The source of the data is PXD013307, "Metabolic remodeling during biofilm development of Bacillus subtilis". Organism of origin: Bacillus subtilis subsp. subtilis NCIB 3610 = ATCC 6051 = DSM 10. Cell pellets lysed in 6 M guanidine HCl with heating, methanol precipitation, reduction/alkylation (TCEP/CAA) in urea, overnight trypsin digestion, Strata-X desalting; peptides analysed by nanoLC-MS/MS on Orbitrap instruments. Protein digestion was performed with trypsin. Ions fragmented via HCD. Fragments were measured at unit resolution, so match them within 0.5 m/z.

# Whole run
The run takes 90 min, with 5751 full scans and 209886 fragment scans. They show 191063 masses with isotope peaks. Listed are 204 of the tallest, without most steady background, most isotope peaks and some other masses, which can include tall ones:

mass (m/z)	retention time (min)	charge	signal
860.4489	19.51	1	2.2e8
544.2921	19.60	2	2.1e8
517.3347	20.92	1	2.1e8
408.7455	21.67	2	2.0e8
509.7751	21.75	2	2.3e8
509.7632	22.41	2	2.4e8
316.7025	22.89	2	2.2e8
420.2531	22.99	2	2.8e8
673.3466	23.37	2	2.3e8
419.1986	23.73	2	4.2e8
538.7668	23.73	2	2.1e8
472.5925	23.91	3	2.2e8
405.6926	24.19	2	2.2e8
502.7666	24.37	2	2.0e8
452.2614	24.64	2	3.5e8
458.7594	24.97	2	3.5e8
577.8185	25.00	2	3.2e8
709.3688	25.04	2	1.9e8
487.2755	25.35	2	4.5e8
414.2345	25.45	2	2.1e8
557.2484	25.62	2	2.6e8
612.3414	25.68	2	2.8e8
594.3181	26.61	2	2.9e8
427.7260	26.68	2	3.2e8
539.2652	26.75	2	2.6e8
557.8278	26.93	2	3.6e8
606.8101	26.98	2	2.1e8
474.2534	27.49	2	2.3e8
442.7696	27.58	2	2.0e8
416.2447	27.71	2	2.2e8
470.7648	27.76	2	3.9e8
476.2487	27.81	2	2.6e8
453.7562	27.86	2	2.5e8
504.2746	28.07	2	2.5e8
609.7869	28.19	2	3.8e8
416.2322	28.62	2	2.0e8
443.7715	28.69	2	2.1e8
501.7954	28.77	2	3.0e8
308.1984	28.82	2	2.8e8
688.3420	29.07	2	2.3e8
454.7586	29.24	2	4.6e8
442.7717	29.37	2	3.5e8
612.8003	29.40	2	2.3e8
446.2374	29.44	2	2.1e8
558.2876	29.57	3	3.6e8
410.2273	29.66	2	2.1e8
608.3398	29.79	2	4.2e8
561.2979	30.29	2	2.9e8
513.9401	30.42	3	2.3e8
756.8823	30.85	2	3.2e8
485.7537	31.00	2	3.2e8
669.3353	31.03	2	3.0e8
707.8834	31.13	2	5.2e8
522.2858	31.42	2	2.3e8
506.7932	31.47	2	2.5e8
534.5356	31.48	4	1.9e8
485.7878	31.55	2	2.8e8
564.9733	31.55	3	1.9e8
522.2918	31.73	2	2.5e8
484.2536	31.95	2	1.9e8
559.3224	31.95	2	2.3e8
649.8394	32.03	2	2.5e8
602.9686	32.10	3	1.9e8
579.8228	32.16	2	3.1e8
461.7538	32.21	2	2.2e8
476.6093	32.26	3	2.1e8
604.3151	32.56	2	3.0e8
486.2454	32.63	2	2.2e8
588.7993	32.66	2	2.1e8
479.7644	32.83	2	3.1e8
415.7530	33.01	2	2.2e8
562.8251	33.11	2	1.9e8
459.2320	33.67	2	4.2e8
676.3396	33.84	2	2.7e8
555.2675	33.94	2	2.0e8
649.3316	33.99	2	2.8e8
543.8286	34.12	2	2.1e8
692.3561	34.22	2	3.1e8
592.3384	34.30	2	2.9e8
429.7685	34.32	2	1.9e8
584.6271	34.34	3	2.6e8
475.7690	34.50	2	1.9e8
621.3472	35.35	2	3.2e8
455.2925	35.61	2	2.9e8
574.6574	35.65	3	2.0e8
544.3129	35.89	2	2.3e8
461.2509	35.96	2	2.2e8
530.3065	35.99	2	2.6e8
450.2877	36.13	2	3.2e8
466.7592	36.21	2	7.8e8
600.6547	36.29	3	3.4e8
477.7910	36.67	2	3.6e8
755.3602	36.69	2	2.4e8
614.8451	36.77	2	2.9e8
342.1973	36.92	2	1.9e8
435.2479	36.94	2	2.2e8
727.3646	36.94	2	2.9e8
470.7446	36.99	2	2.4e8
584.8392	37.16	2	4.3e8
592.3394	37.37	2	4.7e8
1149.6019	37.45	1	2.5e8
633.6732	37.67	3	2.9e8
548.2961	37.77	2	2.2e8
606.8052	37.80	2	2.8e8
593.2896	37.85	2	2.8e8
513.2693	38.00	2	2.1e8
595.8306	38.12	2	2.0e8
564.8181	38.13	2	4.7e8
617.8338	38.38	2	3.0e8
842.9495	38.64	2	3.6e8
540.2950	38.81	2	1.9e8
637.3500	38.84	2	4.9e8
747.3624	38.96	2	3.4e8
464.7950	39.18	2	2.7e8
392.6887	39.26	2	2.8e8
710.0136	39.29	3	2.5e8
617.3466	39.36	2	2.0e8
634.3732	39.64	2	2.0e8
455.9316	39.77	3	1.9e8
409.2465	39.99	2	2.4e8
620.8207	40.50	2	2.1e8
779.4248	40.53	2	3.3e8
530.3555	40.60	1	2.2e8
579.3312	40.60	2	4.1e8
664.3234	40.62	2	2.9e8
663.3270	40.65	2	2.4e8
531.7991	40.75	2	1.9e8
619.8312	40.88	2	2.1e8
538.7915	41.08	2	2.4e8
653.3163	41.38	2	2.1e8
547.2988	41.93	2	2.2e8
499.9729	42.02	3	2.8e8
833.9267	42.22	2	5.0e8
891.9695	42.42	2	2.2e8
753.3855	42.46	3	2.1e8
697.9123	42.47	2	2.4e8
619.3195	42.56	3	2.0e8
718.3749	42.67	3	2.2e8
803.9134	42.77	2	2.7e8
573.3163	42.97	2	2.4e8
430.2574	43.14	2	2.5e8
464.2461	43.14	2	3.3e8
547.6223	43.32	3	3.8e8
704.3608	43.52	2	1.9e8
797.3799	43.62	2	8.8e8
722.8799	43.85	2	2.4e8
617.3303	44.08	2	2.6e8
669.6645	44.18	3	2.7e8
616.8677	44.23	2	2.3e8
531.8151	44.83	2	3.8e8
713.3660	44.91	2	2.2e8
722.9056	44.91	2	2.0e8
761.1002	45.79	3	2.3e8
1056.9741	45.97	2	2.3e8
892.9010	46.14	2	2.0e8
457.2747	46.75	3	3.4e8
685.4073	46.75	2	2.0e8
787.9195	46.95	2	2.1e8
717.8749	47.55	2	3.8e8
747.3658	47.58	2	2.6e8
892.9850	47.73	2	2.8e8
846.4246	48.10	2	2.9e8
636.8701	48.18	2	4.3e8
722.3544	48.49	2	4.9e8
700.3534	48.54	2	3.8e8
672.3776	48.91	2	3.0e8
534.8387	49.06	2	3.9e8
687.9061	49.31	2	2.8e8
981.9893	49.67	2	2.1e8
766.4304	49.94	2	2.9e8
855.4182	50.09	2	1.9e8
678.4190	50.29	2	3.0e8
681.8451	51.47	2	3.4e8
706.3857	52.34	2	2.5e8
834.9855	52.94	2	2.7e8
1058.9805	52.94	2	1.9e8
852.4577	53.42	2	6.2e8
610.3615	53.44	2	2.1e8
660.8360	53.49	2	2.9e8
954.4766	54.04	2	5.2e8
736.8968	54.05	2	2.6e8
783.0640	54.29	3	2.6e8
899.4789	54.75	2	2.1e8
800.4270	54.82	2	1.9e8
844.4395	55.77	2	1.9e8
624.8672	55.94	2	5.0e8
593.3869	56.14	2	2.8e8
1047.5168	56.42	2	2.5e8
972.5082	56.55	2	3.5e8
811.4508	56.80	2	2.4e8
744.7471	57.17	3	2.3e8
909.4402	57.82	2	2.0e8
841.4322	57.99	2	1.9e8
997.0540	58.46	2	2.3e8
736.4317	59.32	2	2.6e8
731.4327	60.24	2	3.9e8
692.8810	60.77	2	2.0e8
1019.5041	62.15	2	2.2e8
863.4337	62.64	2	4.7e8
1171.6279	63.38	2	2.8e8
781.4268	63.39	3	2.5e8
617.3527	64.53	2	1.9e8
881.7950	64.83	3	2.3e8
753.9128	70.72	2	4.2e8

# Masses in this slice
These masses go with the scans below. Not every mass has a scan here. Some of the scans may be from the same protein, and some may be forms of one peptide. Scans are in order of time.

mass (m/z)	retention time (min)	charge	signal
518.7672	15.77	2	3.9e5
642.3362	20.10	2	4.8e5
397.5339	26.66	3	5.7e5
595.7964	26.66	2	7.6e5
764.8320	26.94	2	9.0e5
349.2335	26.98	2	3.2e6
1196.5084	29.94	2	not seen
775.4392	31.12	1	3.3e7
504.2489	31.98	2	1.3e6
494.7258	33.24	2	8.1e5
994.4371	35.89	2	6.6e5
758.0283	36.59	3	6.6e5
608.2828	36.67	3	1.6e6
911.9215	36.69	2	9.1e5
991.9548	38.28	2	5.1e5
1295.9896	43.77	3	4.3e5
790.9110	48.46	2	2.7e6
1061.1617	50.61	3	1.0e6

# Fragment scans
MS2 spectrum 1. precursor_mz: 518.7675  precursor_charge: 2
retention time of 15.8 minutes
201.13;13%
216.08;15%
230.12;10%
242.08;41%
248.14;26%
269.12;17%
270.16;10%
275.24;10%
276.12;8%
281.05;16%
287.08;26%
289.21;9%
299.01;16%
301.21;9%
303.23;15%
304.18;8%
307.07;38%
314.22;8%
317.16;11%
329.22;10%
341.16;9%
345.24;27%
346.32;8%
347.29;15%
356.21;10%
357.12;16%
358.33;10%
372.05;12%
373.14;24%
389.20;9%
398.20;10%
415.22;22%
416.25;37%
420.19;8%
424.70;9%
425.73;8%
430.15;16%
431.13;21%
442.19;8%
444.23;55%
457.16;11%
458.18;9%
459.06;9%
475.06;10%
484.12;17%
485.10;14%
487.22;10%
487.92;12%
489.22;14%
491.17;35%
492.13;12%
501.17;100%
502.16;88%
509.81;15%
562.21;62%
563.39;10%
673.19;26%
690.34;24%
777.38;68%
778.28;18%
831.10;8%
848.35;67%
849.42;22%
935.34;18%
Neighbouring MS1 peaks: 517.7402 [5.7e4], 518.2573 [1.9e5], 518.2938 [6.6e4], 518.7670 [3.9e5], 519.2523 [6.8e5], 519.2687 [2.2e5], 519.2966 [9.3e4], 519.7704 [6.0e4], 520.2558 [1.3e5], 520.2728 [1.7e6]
Explained peaks:
y2+ +TK 248.14
y5+ +GSV 491.17
y6+ +A 562.21
y7+ +Q 690.34
y8+ +S 777.38
y8++ 389.20
y9+ +A 848.35
y9++ 424.70
y10+ +S 935.34
b5+ 475.06
y2-H2O+ 230.12
b3-H2O+ 242.08
b5-H2O+ 457.16
y3+ or b4+ 347.29
prec-H2O++ 509.81
y5+ M+1 492.13
y6+ M+1 563.39
y8+ M+1 778.28
y9+ M+1 849.42
Candidates:
1. TSASQAGSVTK (confidence 0.99)
Source protein: tRNA nuclease WapA (wapA, Q07833)

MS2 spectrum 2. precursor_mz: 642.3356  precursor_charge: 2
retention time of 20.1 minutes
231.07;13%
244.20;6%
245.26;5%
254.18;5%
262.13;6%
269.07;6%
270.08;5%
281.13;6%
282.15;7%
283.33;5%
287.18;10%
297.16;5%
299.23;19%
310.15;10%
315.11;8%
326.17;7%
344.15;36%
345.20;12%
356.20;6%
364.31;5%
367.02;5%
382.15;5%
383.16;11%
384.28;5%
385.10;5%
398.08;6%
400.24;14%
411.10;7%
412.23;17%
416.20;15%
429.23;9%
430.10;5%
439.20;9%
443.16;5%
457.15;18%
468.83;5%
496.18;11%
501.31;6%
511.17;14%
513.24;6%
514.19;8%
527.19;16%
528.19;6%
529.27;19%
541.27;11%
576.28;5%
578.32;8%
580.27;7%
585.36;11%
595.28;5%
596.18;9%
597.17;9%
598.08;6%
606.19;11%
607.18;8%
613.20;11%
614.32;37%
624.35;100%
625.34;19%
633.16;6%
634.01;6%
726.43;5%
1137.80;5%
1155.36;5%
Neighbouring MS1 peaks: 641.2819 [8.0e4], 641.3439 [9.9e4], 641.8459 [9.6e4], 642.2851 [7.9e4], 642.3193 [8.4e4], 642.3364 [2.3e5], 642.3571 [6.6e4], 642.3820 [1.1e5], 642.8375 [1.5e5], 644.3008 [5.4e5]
Explained peaks:
y2+ +YK 310.15
y3+ +T 411.10
y6+ +PFA 726.43
y10++ 578.32
b3+ +KGE 315.11
b3-H2O+ 297.16
b4-H2O+ 412.23
b5-NH3+ 541.27
a3+ 287.18
Candidates:
1. KGEDKPFATYK (confidence 0.90)
Source protein: tRNA nuclease WapA (wapA, Q07833)

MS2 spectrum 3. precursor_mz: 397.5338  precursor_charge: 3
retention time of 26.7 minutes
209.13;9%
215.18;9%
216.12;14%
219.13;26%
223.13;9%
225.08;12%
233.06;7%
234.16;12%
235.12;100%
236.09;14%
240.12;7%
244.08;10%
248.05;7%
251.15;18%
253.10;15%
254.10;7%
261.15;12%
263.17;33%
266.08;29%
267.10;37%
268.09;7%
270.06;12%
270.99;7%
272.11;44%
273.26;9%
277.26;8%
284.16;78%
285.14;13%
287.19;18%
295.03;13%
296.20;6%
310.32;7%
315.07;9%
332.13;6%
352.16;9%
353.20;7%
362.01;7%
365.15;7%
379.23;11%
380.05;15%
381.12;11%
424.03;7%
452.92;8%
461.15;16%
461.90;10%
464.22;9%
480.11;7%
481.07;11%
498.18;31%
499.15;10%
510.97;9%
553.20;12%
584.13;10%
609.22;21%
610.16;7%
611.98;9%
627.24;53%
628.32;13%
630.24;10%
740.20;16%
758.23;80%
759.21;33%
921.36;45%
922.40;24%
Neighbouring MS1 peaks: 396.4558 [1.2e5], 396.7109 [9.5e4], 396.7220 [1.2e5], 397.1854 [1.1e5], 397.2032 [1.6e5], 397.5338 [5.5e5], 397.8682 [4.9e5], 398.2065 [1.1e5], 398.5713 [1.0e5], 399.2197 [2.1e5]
Explained peaks:
y2+ +HK 284.16
y4+ +VD 498.18
y5+ +E 627.24
y6+ +M 758.23
y7+ +Y 921.36
y7++ 461.15
y8++ +V 510.97
b3+ +AVV 270.06
y2-H2O+ 266.08
y2-NH3+ 267.10
y4-H2O+ 480.11
y5-H2O+ 609.22
y4+ M+1 499.15
y5-H2O+ M+1 610.16
y5+ M+1 628.32
y6+ M+1 759.21
y7+ M+1 922.40
Candidates:
1. AVVYMEVDHK (confidence 0.99)
Source protein: tRNA nuclease WapA (wapA, Q07833)

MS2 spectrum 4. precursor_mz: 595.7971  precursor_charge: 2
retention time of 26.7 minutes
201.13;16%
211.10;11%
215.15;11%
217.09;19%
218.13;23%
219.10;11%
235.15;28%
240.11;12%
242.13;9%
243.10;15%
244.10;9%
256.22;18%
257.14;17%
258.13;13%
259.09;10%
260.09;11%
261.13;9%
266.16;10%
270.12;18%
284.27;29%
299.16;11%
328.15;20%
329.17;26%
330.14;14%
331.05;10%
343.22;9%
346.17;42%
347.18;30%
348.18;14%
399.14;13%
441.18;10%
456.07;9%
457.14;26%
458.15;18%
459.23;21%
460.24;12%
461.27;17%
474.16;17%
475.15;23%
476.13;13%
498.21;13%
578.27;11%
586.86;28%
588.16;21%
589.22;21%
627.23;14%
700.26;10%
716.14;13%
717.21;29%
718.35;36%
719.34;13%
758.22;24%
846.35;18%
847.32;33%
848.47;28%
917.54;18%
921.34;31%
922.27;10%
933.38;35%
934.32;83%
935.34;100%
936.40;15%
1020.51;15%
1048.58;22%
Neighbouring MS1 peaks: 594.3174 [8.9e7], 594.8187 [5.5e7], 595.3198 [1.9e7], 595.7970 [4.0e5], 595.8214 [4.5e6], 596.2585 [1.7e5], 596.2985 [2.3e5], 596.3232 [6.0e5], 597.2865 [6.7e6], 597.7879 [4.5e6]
The same neutral mass as scan 3, in a different charge state and at about the same time. Shared peaks include scan 3's b3+, y2+, y4+, y5+, y6+, y7+ and y7++.
Explained peaks:
y2+ +HK 284.27
y3+ +D 399.14
y4+ +V 498.21
y5+ +E 627.23
y6+ +M 758.22
y7+ +Y 921.34
y7++ 461.27
y8+ +V 1020.51
b3+ +AVV 270.12
y2-H2O+ 266.16
a3+ 242.13
prec-H2O++ 586.86
y7+ M+1 922.27
Candidates:
1. AVVYMEVDHK (confidence 0.90)
Source protein: tRNA nuclease WapA (wapA, Q07833)

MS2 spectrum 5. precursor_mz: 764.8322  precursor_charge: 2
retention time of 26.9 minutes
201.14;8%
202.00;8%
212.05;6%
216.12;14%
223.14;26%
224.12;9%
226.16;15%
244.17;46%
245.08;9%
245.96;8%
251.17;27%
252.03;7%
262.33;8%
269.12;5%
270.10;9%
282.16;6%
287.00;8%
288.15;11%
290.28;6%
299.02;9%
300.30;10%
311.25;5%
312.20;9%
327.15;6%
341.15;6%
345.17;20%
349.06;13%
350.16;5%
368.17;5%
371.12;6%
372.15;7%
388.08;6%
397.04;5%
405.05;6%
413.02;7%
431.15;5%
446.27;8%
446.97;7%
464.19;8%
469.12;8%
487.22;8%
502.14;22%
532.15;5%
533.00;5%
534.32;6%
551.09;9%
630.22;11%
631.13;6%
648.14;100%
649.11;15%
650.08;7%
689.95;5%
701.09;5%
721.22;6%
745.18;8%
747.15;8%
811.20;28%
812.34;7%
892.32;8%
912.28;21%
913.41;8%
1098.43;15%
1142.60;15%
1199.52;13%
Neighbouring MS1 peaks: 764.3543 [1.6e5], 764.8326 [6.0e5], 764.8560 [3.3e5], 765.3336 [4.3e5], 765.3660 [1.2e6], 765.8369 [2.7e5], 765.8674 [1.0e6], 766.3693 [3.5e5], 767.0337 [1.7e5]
Explained peaks:
y3+ +SDK 349.06
y4+ +D 464.19
y5+ +S 551.09
y6+ +P 648.14
y7+ +Y 811.20
y8+ +T 912.28
y9+ +W 1098.43
y10+ +T 1199.52
b3+ +GGS 202.00
b5+ +QT 431.15
y6-H2O+ 630.22
b5-H2O+ 413.02
b7-NH3+ 701.09
y6+ M+1 649.11
y7+ M+1 812.34
y8+ M+1 913.41
Candidates:
1. GGSQTWTYPSDSDK (confidence 0.99)
Source protein: tRNA nuclease WapA (wapA, Q07833)

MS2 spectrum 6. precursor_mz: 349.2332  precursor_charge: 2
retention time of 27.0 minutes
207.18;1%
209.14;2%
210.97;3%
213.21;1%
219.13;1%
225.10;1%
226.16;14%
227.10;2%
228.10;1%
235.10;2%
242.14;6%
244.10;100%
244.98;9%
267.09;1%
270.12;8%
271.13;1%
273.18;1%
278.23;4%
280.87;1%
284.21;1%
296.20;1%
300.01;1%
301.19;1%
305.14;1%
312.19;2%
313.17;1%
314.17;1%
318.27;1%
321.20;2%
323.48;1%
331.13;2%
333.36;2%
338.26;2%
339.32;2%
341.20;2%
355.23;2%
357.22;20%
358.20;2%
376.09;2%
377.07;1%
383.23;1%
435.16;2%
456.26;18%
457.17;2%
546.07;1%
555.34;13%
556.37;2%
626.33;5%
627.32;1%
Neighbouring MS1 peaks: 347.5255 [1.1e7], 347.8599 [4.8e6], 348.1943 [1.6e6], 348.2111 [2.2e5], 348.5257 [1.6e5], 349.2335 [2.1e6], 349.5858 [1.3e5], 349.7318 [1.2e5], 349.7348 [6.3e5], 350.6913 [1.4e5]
Explained peaks:
y2+ +PK 244.10
y3+ +I 357.22
y4+ +V 456.26
y5+ +V 555.34
y5++ 278.23
y6+ +A 626.33
b3+ +AAV 242.14
y2-H2O+ 226.16
y3-H2O+ 339.32
y3+ M+1 358.20
y4+ M+1 457.17
y5+ M+1 556.37
y6+ M+1 627.32
Candidates:
1. AAVVIPK (confidence 0.98)
Source protein: tRNA nuclease WapA (wapA, Q07833)

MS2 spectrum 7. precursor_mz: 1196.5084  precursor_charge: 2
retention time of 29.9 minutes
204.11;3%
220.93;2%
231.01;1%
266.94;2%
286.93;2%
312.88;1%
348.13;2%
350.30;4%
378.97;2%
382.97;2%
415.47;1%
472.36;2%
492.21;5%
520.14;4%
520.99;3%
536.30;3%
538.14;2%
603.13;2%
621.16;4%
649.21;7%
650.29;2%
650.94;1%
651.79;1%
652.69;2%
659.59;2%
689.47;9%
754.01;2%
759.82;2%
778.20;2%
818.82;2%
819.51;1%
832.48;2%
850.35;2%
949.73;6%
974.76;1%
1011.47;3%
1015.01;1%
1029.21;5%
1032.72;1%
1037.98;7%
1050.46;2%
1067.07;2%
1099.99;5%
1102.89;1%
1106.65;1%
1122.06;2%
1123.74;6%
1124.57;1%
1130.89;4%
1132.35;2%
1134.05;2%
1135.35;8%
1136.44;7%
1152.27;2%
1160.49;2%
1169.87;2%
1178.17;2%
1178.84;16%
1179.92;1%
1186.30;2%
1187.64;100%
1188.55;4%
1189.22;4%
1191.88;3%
Explained peaks: none
Candidates: unassigned

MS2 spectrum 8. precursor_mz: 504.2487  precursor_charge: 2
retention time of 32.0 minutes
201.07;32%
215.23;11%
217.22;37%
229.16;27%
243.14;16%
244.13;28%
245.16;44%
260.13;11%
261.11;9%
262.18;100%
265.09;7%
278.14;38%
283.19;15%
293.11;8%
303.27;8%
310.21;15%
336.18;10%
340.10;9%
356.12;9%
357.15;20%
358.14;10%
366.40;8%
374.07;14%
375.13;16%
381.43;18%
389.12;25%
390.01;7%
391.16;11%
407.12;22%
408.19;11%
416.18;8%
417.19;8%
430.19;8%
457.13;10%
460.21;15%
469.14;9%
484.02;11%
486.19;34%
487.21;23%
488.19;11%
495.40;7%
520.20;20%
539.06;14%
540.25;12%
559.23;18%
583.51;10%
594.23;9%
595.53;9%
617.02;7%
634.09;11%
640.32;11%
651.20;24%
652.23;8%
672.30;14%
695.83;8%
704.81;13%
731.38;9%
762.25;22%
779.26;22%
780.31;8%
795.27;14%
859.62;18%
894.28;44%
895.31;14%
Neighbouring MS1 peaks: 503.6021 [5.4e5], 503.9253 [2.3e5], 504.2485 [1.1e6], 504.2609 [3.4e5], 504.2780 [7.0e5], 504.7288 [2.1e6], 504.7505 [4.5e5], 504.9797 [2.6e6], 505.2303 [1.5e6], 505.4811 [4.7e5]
Explained peaks:
y2+ +MK 278.14
y3+ +E 407.12
y4+ +I 520.20
y5+ +M 651.20
y6+ +Q 779.26
y7+ +D 894.28
b2+ +LD 229.16
b3+ +Q 357.15
y3-H2O+ 389.12
y6-NH3+ 762.25
b3-NH3+ 340.10
a2+ 201.07
prec-H2O++ 495.40
y5+ M+1 652.23
y6+ M+1 780.31
y7+ M+1 895.31
Candidates:
1. LDQMIEMK (confidence 0.99)
Source protein: tRNA nuclease WapA (wapA, Q07833)

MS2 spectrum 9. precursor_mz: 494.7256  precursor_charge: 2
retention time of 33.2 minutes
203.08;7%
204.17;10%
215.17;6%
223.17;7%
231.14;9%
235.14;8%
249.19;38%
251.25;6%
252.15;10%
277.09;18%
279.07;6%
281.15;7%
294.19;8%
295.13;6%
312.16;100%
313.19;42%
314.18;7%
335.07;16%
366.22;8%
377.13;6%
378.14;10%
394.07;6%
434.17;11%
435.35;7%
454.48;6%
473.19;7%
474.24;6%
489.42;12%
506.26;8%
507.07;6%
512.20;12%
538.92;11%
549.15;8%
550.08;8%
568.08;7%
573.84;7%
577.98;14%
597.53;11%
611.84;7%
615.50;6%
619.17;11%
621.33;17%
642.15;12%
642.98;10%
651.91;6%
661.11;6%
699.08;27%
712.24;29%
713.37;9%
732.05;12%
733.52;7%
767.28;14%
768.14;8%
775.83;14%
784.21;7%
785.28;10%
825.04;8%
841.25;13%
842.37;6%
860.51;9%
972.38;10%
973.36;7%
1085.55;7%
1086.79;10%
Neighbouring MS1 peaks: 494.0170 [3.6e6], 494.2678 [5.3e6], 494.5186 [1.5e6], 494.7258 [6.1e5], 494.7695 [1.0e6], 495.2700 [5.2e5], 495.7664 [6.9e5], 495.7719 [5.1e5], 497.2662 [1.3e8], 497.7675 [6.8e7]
Explained peaks:
y2+ +GK 204.17
y3+ +M 335.07
y4+ +V 434.17
y5+ +D 549.15
y6+ +Y 712.24
y7+ +E 841.25
b2+ +FE 277.09
b6+ 785.28
b6-H2O+ 767.28
a2+ 249.19
y6+ M+1 713.37
b6-H2O+ M+1 768.14
Candidates:
1. FEYDVMGK (confidence 0.99)
Source protein: tRNA nuclease WapA (wapA, Q07833)

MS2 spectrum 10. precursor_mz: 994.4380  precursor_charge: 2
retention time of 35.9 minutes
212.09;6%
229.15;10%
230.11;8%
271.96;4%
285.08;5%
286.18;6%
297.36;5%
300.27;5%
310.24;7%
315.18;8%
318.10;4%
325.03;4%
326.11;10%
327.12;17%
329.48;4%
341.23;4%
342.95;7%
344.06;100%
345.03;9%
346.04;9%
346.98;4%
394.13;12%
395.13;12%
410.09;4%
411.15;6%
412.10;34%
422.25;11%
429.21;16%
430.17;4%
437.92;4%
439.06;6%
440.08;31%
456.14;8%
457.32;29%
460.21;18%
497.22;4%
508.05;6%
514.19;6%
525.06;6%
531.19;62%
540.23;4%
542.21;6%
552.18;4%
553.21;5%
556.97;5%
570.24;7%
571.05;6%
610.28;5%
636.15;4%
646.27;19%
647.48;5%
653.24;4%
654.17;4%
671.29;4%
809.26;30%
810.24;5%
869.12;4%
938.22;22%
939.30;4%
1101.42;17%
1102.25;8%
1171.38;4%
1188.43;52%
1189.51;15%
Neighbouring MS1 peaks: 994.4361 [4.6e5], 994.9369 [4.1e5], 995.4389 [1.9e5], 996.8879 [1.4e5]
Explained peaks:
y4+ 460.21
y5+ +A 531.19
y6+ +D 646.27
y7+ +Y 809.26
y8+ +E 938.22
y9+ +Y 1101.42
y10+ +S 1188.43
b3+ +NGG 229.15
b4+ +D 344.06
b5+ +I 457.32
b6+ +L 570.24
b7+ +T 671.29
y5-NH3+ 514.19
y10-NH3+ 1171.38
b3-NH3+ 212.09
b4-H2O+ 326.11
b4-NH3+ 327.12
b5-H2O+ 439.06
b5-NH3+ 440.08
b6-H2O+ 552.18
b6-NH3+ 553.21
b7-H2O+ 653.24
b7-NH3+ 654.17
a5+ 429.21
y7+ M+1 810.24
y8+ M+1 939.30
y9+ M+1 1102.25
y10+ M+1 1189.51
Candidates:
1. NGGDILTESYEYDANGNR (confidence 0.99)
Source protein: tRNA nuclease WapA (wapA, Q07833)

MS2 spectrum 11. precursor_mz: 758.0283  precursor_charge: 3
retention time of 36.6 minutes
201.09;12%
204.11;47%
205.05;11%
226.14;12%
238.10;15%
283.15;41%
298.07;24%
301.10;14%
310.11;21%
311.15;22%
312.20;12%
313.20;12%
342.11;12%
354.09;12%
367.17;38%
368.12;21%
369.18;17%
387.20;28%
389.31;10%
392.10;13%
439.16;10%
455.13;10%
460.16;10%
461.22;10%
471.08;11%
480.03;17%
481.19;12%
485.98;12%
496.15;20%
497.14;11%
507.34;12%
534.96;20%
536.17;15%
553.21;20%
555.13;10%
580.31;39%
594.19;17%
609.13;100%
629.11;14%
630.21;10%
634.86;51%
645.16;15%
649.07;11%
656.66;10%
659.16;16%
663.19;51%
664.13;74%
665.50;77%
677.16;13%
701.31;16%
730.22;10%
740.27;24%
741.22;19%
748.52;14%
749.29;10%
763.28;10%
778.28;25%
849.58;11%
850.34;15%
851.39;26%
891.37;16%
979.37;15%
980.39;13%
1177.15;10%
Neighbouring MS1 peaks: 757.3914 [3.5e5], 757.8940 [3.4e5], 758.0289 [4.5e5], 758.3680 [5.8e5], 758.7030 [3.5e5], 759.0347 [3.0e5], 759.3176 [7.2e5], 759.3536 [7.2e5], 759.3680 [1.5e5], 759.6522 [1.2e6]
Explained peaks:
y2+ +GK 204.11
y4+ +ST 392.10
y6+ +SD 594.19
y7++ +I 354.09
y8+ +A 778.28
y9+ +I 891.37
b2+ +YF 311.15
b10++ 634.86
a2+ 283.15
Candidates:
1. YFYHYNAHGDIIAISDSTGK (confidence 0.99)
Source protein: tRNA nuclease WapA (wapA, Q07833)

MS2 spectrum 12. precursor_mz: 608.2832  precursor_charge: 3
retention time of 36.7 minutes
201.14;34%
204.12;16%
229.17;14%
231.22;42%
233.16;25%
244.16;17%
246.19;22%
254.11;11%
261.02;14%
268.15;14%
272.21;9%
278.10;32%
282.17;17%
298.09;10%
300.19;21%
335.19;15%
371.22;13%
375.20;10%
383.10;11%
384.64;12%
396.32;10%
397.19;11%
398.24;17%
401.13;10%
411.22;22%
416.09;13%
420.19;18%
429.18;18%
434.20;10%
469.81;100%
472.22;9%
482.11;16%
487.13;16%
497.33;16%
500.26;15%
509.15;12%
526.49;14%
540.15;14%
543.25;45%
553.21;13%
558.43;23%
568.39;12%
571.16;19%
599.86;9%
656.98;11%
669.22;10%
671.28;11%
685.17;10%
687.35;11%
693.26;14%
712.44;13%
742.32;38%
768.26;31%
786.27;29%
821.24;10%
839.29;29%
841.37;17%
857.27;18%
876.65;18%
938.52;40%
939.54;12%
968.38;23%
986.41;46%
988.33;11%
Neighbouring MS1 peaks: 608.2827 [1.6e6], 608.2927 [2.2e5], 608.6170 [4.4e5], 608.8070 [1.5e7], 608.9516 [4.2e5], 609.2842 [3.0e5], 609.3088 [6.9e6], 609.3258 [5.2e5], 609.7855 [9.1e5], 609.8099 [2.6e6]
Against scan 9, the neutral mass is about 834.39 Da heavier. The peaks in common include scan 9's y2+, y3+, y4+, y6+ and y7+.
Explained peaks:
y2+ +GK 204.12
y3+ +M 335.19
y4+ +V 434.20
y6+ +YD 712.44
y7+ +E 841.37
y8+ +F 988.33
y15++ 876.65
Candidates:
1. AGADQTYKFEYDVMGK (confidence 0.90)
Source protein: tRNA nuclease WapA (wapA, Q07833)

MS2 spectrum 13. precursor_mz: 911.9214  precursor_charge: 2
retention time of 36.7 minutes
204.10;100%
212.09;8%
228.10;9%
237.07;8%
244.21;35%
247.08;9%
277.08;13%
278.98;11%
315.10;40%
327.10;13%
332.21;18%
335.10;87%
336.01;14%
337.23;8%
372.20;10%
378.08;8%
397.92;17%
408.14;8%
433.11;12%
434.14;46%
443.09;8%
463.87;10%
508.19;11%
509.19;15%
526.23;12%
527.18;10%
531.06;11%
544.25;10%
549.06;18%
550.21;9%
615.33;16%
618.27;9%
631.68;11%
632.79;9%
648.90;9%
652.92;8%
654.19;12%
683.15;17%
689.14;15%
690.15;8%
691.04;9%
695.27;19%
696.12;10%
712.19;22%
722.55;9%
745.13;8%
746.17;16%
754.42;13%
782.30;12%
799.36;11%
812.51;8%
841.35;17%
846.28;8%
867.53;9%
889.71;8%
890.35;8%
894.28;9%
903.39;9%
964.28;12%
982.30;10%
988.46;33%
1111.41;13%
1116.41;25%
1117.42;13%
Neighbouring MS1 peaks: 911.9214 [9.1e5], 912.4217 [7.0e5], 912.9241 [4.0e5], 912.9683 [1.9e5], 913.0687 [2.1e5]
The same neutral mass as scan 12, in a different charge state and at about the same time. Recurring here: scan 12's y2+, y3+, y4+, y6+, y7+ and y8+.
Explained peaks:
y2+ +GK 204.10
y3+ +M 335.10
y4+ +V 434.14
y5+ +D 549.06
y6+ +Y 712.19
y7+ +E 841.35
y8+ +F 988.46
y9+ +K 1116.41
y13++ 812.51
b4+ 315.10
b5+ +Q 443.09
b6+ +T 544.25
b9+ +YKF 982.30
b10+ +E 1111.41
b6-H2O+ 526.23
b7-H2O+ 689.14
b9-H2O+ 964.28
y6-NH3+ or b12++ 695.27
y9+ M+1 1117.42
Candidates:
1. AGADQTYKFEYDVMGK (confidence 0.99)
Source protein: tRNA nuclease WapA (wapA, Q07833)

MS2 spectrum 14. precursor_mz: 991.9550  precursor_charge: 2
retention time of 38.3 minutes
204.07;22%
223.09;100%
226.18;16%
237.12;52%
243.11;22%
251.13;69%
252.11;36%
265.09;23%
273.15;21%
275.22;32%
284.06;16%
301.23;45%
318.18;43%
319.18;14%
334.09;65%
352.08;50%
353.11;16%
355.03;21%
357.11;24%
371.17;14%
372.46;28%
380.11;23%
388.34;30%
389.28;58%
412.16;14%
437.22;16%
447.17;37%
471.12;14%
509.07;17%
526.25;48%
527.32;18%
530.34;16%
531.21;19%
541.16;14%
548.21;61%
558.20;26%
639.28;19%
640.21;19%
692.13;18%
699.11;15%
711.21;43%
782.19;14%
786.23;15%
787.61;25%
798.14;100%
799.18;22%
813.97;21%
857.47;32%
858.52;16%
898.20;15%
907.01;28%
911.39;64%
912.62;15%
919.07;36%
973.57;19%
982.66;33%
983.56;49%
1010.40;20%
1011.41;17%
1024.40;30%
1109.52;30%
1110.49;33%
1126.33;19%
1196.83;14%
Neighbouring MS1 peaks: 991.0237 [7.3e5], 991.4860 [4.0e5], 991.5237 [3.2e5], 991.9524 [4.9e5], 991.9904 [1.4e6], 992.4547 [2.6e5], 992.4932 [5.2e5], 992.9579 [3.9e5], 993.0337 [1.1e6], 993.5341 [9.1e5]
Explained peaks:
y2+ +GK 204.07
y3+ +N 318.18
y4+ +E 447.17
y5+ +T 548.21
y6+ +Y 711.21
y7+ +S 798.14
y8+ +L 911.39
y9+ +L 1024.40
b2+ +SY 251.13
b3+ +T 352.08
y5-NH3+ 531.21
b3-H2O+ 334.09
a2+ 223.09
prec-H2O++ 982.66
b3+ M+1 353.11
y7+ M+1 799.18
Candidates:
1. SYTYGDSGQLLSYTENGK (confidence 0.99)
Source protein: tRNA nuclease WapA (wapA, Q07833)

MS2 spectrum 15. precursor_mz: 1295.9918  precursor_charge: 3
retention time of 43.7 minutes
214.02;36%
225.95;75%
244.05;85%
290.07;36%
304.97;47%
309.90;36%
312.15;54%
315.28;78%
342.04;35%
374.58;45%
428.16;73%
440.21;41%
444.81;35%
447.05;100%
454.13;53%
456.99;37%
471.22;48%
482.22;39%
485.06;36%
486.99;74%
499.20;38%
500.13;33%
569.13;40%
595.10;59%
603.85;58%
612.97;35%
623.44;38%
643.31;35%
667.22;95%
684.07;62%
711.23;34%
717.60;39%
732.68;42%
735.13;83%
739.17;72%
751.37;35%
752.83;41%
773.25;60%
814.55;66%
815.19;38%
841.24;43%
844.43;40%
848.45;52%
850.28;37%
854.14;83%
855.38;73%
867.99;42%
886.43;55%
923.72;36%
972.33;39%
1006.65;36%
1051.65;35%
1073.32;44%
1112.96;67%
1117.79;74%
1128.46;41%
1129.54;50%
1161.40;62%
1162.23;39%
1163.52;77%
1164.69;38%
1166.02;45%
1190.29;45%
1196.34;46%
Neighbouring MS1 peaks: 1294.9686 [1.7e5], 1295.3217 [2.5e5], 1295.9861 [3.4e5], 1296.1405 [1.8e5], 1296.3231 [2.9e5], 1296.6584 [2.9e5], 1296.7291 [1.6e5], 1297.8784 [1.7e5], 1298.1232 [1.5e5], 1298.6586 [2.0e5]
Explained peaks: none
Candidates: unassigned

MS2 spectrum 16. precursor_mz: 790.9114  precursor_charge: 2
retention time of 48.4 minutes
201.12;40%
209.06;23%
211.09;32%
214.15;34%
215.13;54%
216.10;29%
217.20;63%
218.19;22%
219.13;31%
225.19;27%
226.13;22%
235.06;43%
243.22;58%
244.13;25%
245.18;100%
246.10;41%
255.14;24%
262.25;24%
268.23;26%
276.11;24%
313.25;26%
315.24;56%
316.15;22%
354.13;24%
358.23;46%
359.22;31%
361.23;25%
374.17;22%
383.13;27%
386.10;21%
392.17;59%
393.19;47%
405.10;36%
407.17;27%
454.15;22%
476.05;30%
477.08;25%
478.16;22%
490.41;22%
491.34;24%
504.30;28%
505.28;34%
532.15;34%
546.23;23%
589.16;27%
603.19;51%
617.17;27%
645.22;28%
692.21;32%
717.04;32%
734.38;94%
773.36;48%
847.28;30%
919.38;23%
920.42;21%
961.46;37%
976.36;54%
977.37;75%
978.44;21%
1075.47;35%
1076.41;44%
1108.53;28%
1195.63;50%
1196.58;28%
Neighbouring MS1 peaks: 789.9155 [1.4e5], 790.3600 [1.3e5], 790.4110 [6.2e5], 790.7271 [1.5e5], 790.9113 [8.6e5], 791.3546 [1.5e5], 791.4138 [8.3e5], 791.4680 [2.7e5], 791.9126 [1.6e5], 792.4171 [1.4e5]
Explained peaks:
y3+ +LTK 361.23
y8+ 961.46
y9+ +F 1108.53
y10+ +S 1195.63
b2+ +TV 201.12
b3+ +N 315.24
b4+ +A 386.10
a4+ 358.23
b6-NH3+ or y5+ 603.19
y6+ or b7+ 734.38
y10+ M+1 1196.58
Candidates:
1. TVNASFNIMNQLTK (confidence 0.99)
Source protein: tRNA nuclease WapA (wapA, Q07833)

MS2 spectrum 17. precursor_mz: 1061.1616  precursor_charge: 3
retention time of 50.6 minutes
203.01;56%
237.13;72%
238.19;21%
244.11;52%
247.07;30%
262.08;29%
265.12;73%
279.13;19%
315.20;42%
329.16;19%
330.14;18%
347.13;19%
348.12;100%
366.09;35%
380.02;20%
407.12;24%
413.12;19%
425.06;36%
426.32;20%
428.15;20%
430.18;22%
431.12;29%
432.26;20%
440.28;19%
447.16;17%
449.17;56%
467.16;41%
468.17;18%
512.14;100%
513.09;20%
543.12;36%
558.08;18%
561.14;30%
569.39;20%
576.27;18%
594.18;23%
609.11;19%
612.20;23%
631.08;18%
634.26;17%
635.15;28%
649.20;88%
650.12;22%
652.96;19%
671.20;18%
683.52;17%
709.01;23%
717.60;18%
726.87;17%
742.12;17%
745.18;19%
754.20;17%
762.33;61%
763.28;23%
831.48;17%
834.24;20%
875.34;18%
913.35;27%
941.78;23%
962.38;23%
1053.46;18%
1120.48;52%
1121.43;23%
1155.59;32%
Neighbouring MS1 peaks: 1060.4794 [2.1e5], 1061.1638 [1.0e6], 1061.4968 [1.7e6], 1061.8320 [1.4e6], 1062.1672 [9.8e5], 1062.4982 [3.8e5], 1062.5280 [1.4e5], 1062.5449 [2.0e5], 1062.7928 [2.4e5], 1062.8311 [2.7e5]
Explained peaks:
y2+ +DK 262.08
y3+ +Y 425.06
y4+ +S 512.14
y5+ +H 649.20
y6+ +L 762.33
y7+ +I 875.34
y8+ +S 962.38
y10+ +GT 1120.48
b2+ +TT 203.01
b3+ +Y 366.09
b4+ +T 467.16
b6+ +YD 745.18
y3-H2O+ 407.12
b3-H2O+ 348.12
b4-H2O+ 449.17
b5-H2O+ 612.20
b10++ or y16+++ 594.18
y4+ M+1 513.09
y5+ M+1 650.12
y6+ M+1 763.28
y10+ M+1 1121.43
Candidates:
1. TTYTYDQADQLTNMTLSNGTSILHSYDK (confidence 0.99)
Source protein: tRNA nuclease WapA (wapA, Q07833)

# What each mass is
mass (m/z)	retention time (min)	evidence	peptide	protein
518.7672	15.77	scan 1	TSASQAGSVTK	wapA
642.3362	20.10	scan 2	KGEDKPFATYK	wapA
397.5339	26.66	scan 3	AVVYMEVDHK	wapA
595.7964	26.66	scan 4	AVVYMEVDHK	wapA
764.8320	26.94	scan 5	GGSQTWTYPSDSDK	wapA
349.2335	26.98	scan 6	AAVVIPK	wapA
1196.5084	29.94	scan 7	unknown	-
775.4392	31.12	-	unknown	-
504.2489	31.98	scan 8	LDQMIEMK	wapA
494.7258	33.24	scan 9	FEYDVMGK	wapA
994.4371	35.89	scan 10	NGGDILTESYEYDANGNR	wapA
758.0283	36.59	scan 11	YFYHYNAHGDIIAISDSTGK	wapA
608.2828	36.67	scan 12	AGADQTYKFEYDVMGK	wapA
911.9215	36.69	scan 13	AGADQTYKFEYDVMGK	wapA
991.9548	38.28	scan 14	SYTYGDSGQLLSYTENGK	wapA
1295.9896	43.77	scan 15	unknown	-
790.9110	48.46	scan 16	TVNASFNIMNQLTK	wapA
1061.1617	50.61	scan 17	TTYTYDQADQLTNMTLSNGTSILHSYDK	wapA

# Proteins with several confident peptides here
- Scans 1, 2, 3, 4, 5, 6, 8, 9, 10, 11, 12, 13, 14, 16 and 17: 13 peptides of tRNA nuclease WapA (wapA, Q07833). These scans cover residues 1422-1431, 1494-1504, 1569-1575, 1653-1680, 1691-1706, 1799-1812, 1834-1841, 1887-1904, 1959-1972, 2008-2018, 2059-2076 and 2078-2097 of its 2334 residues.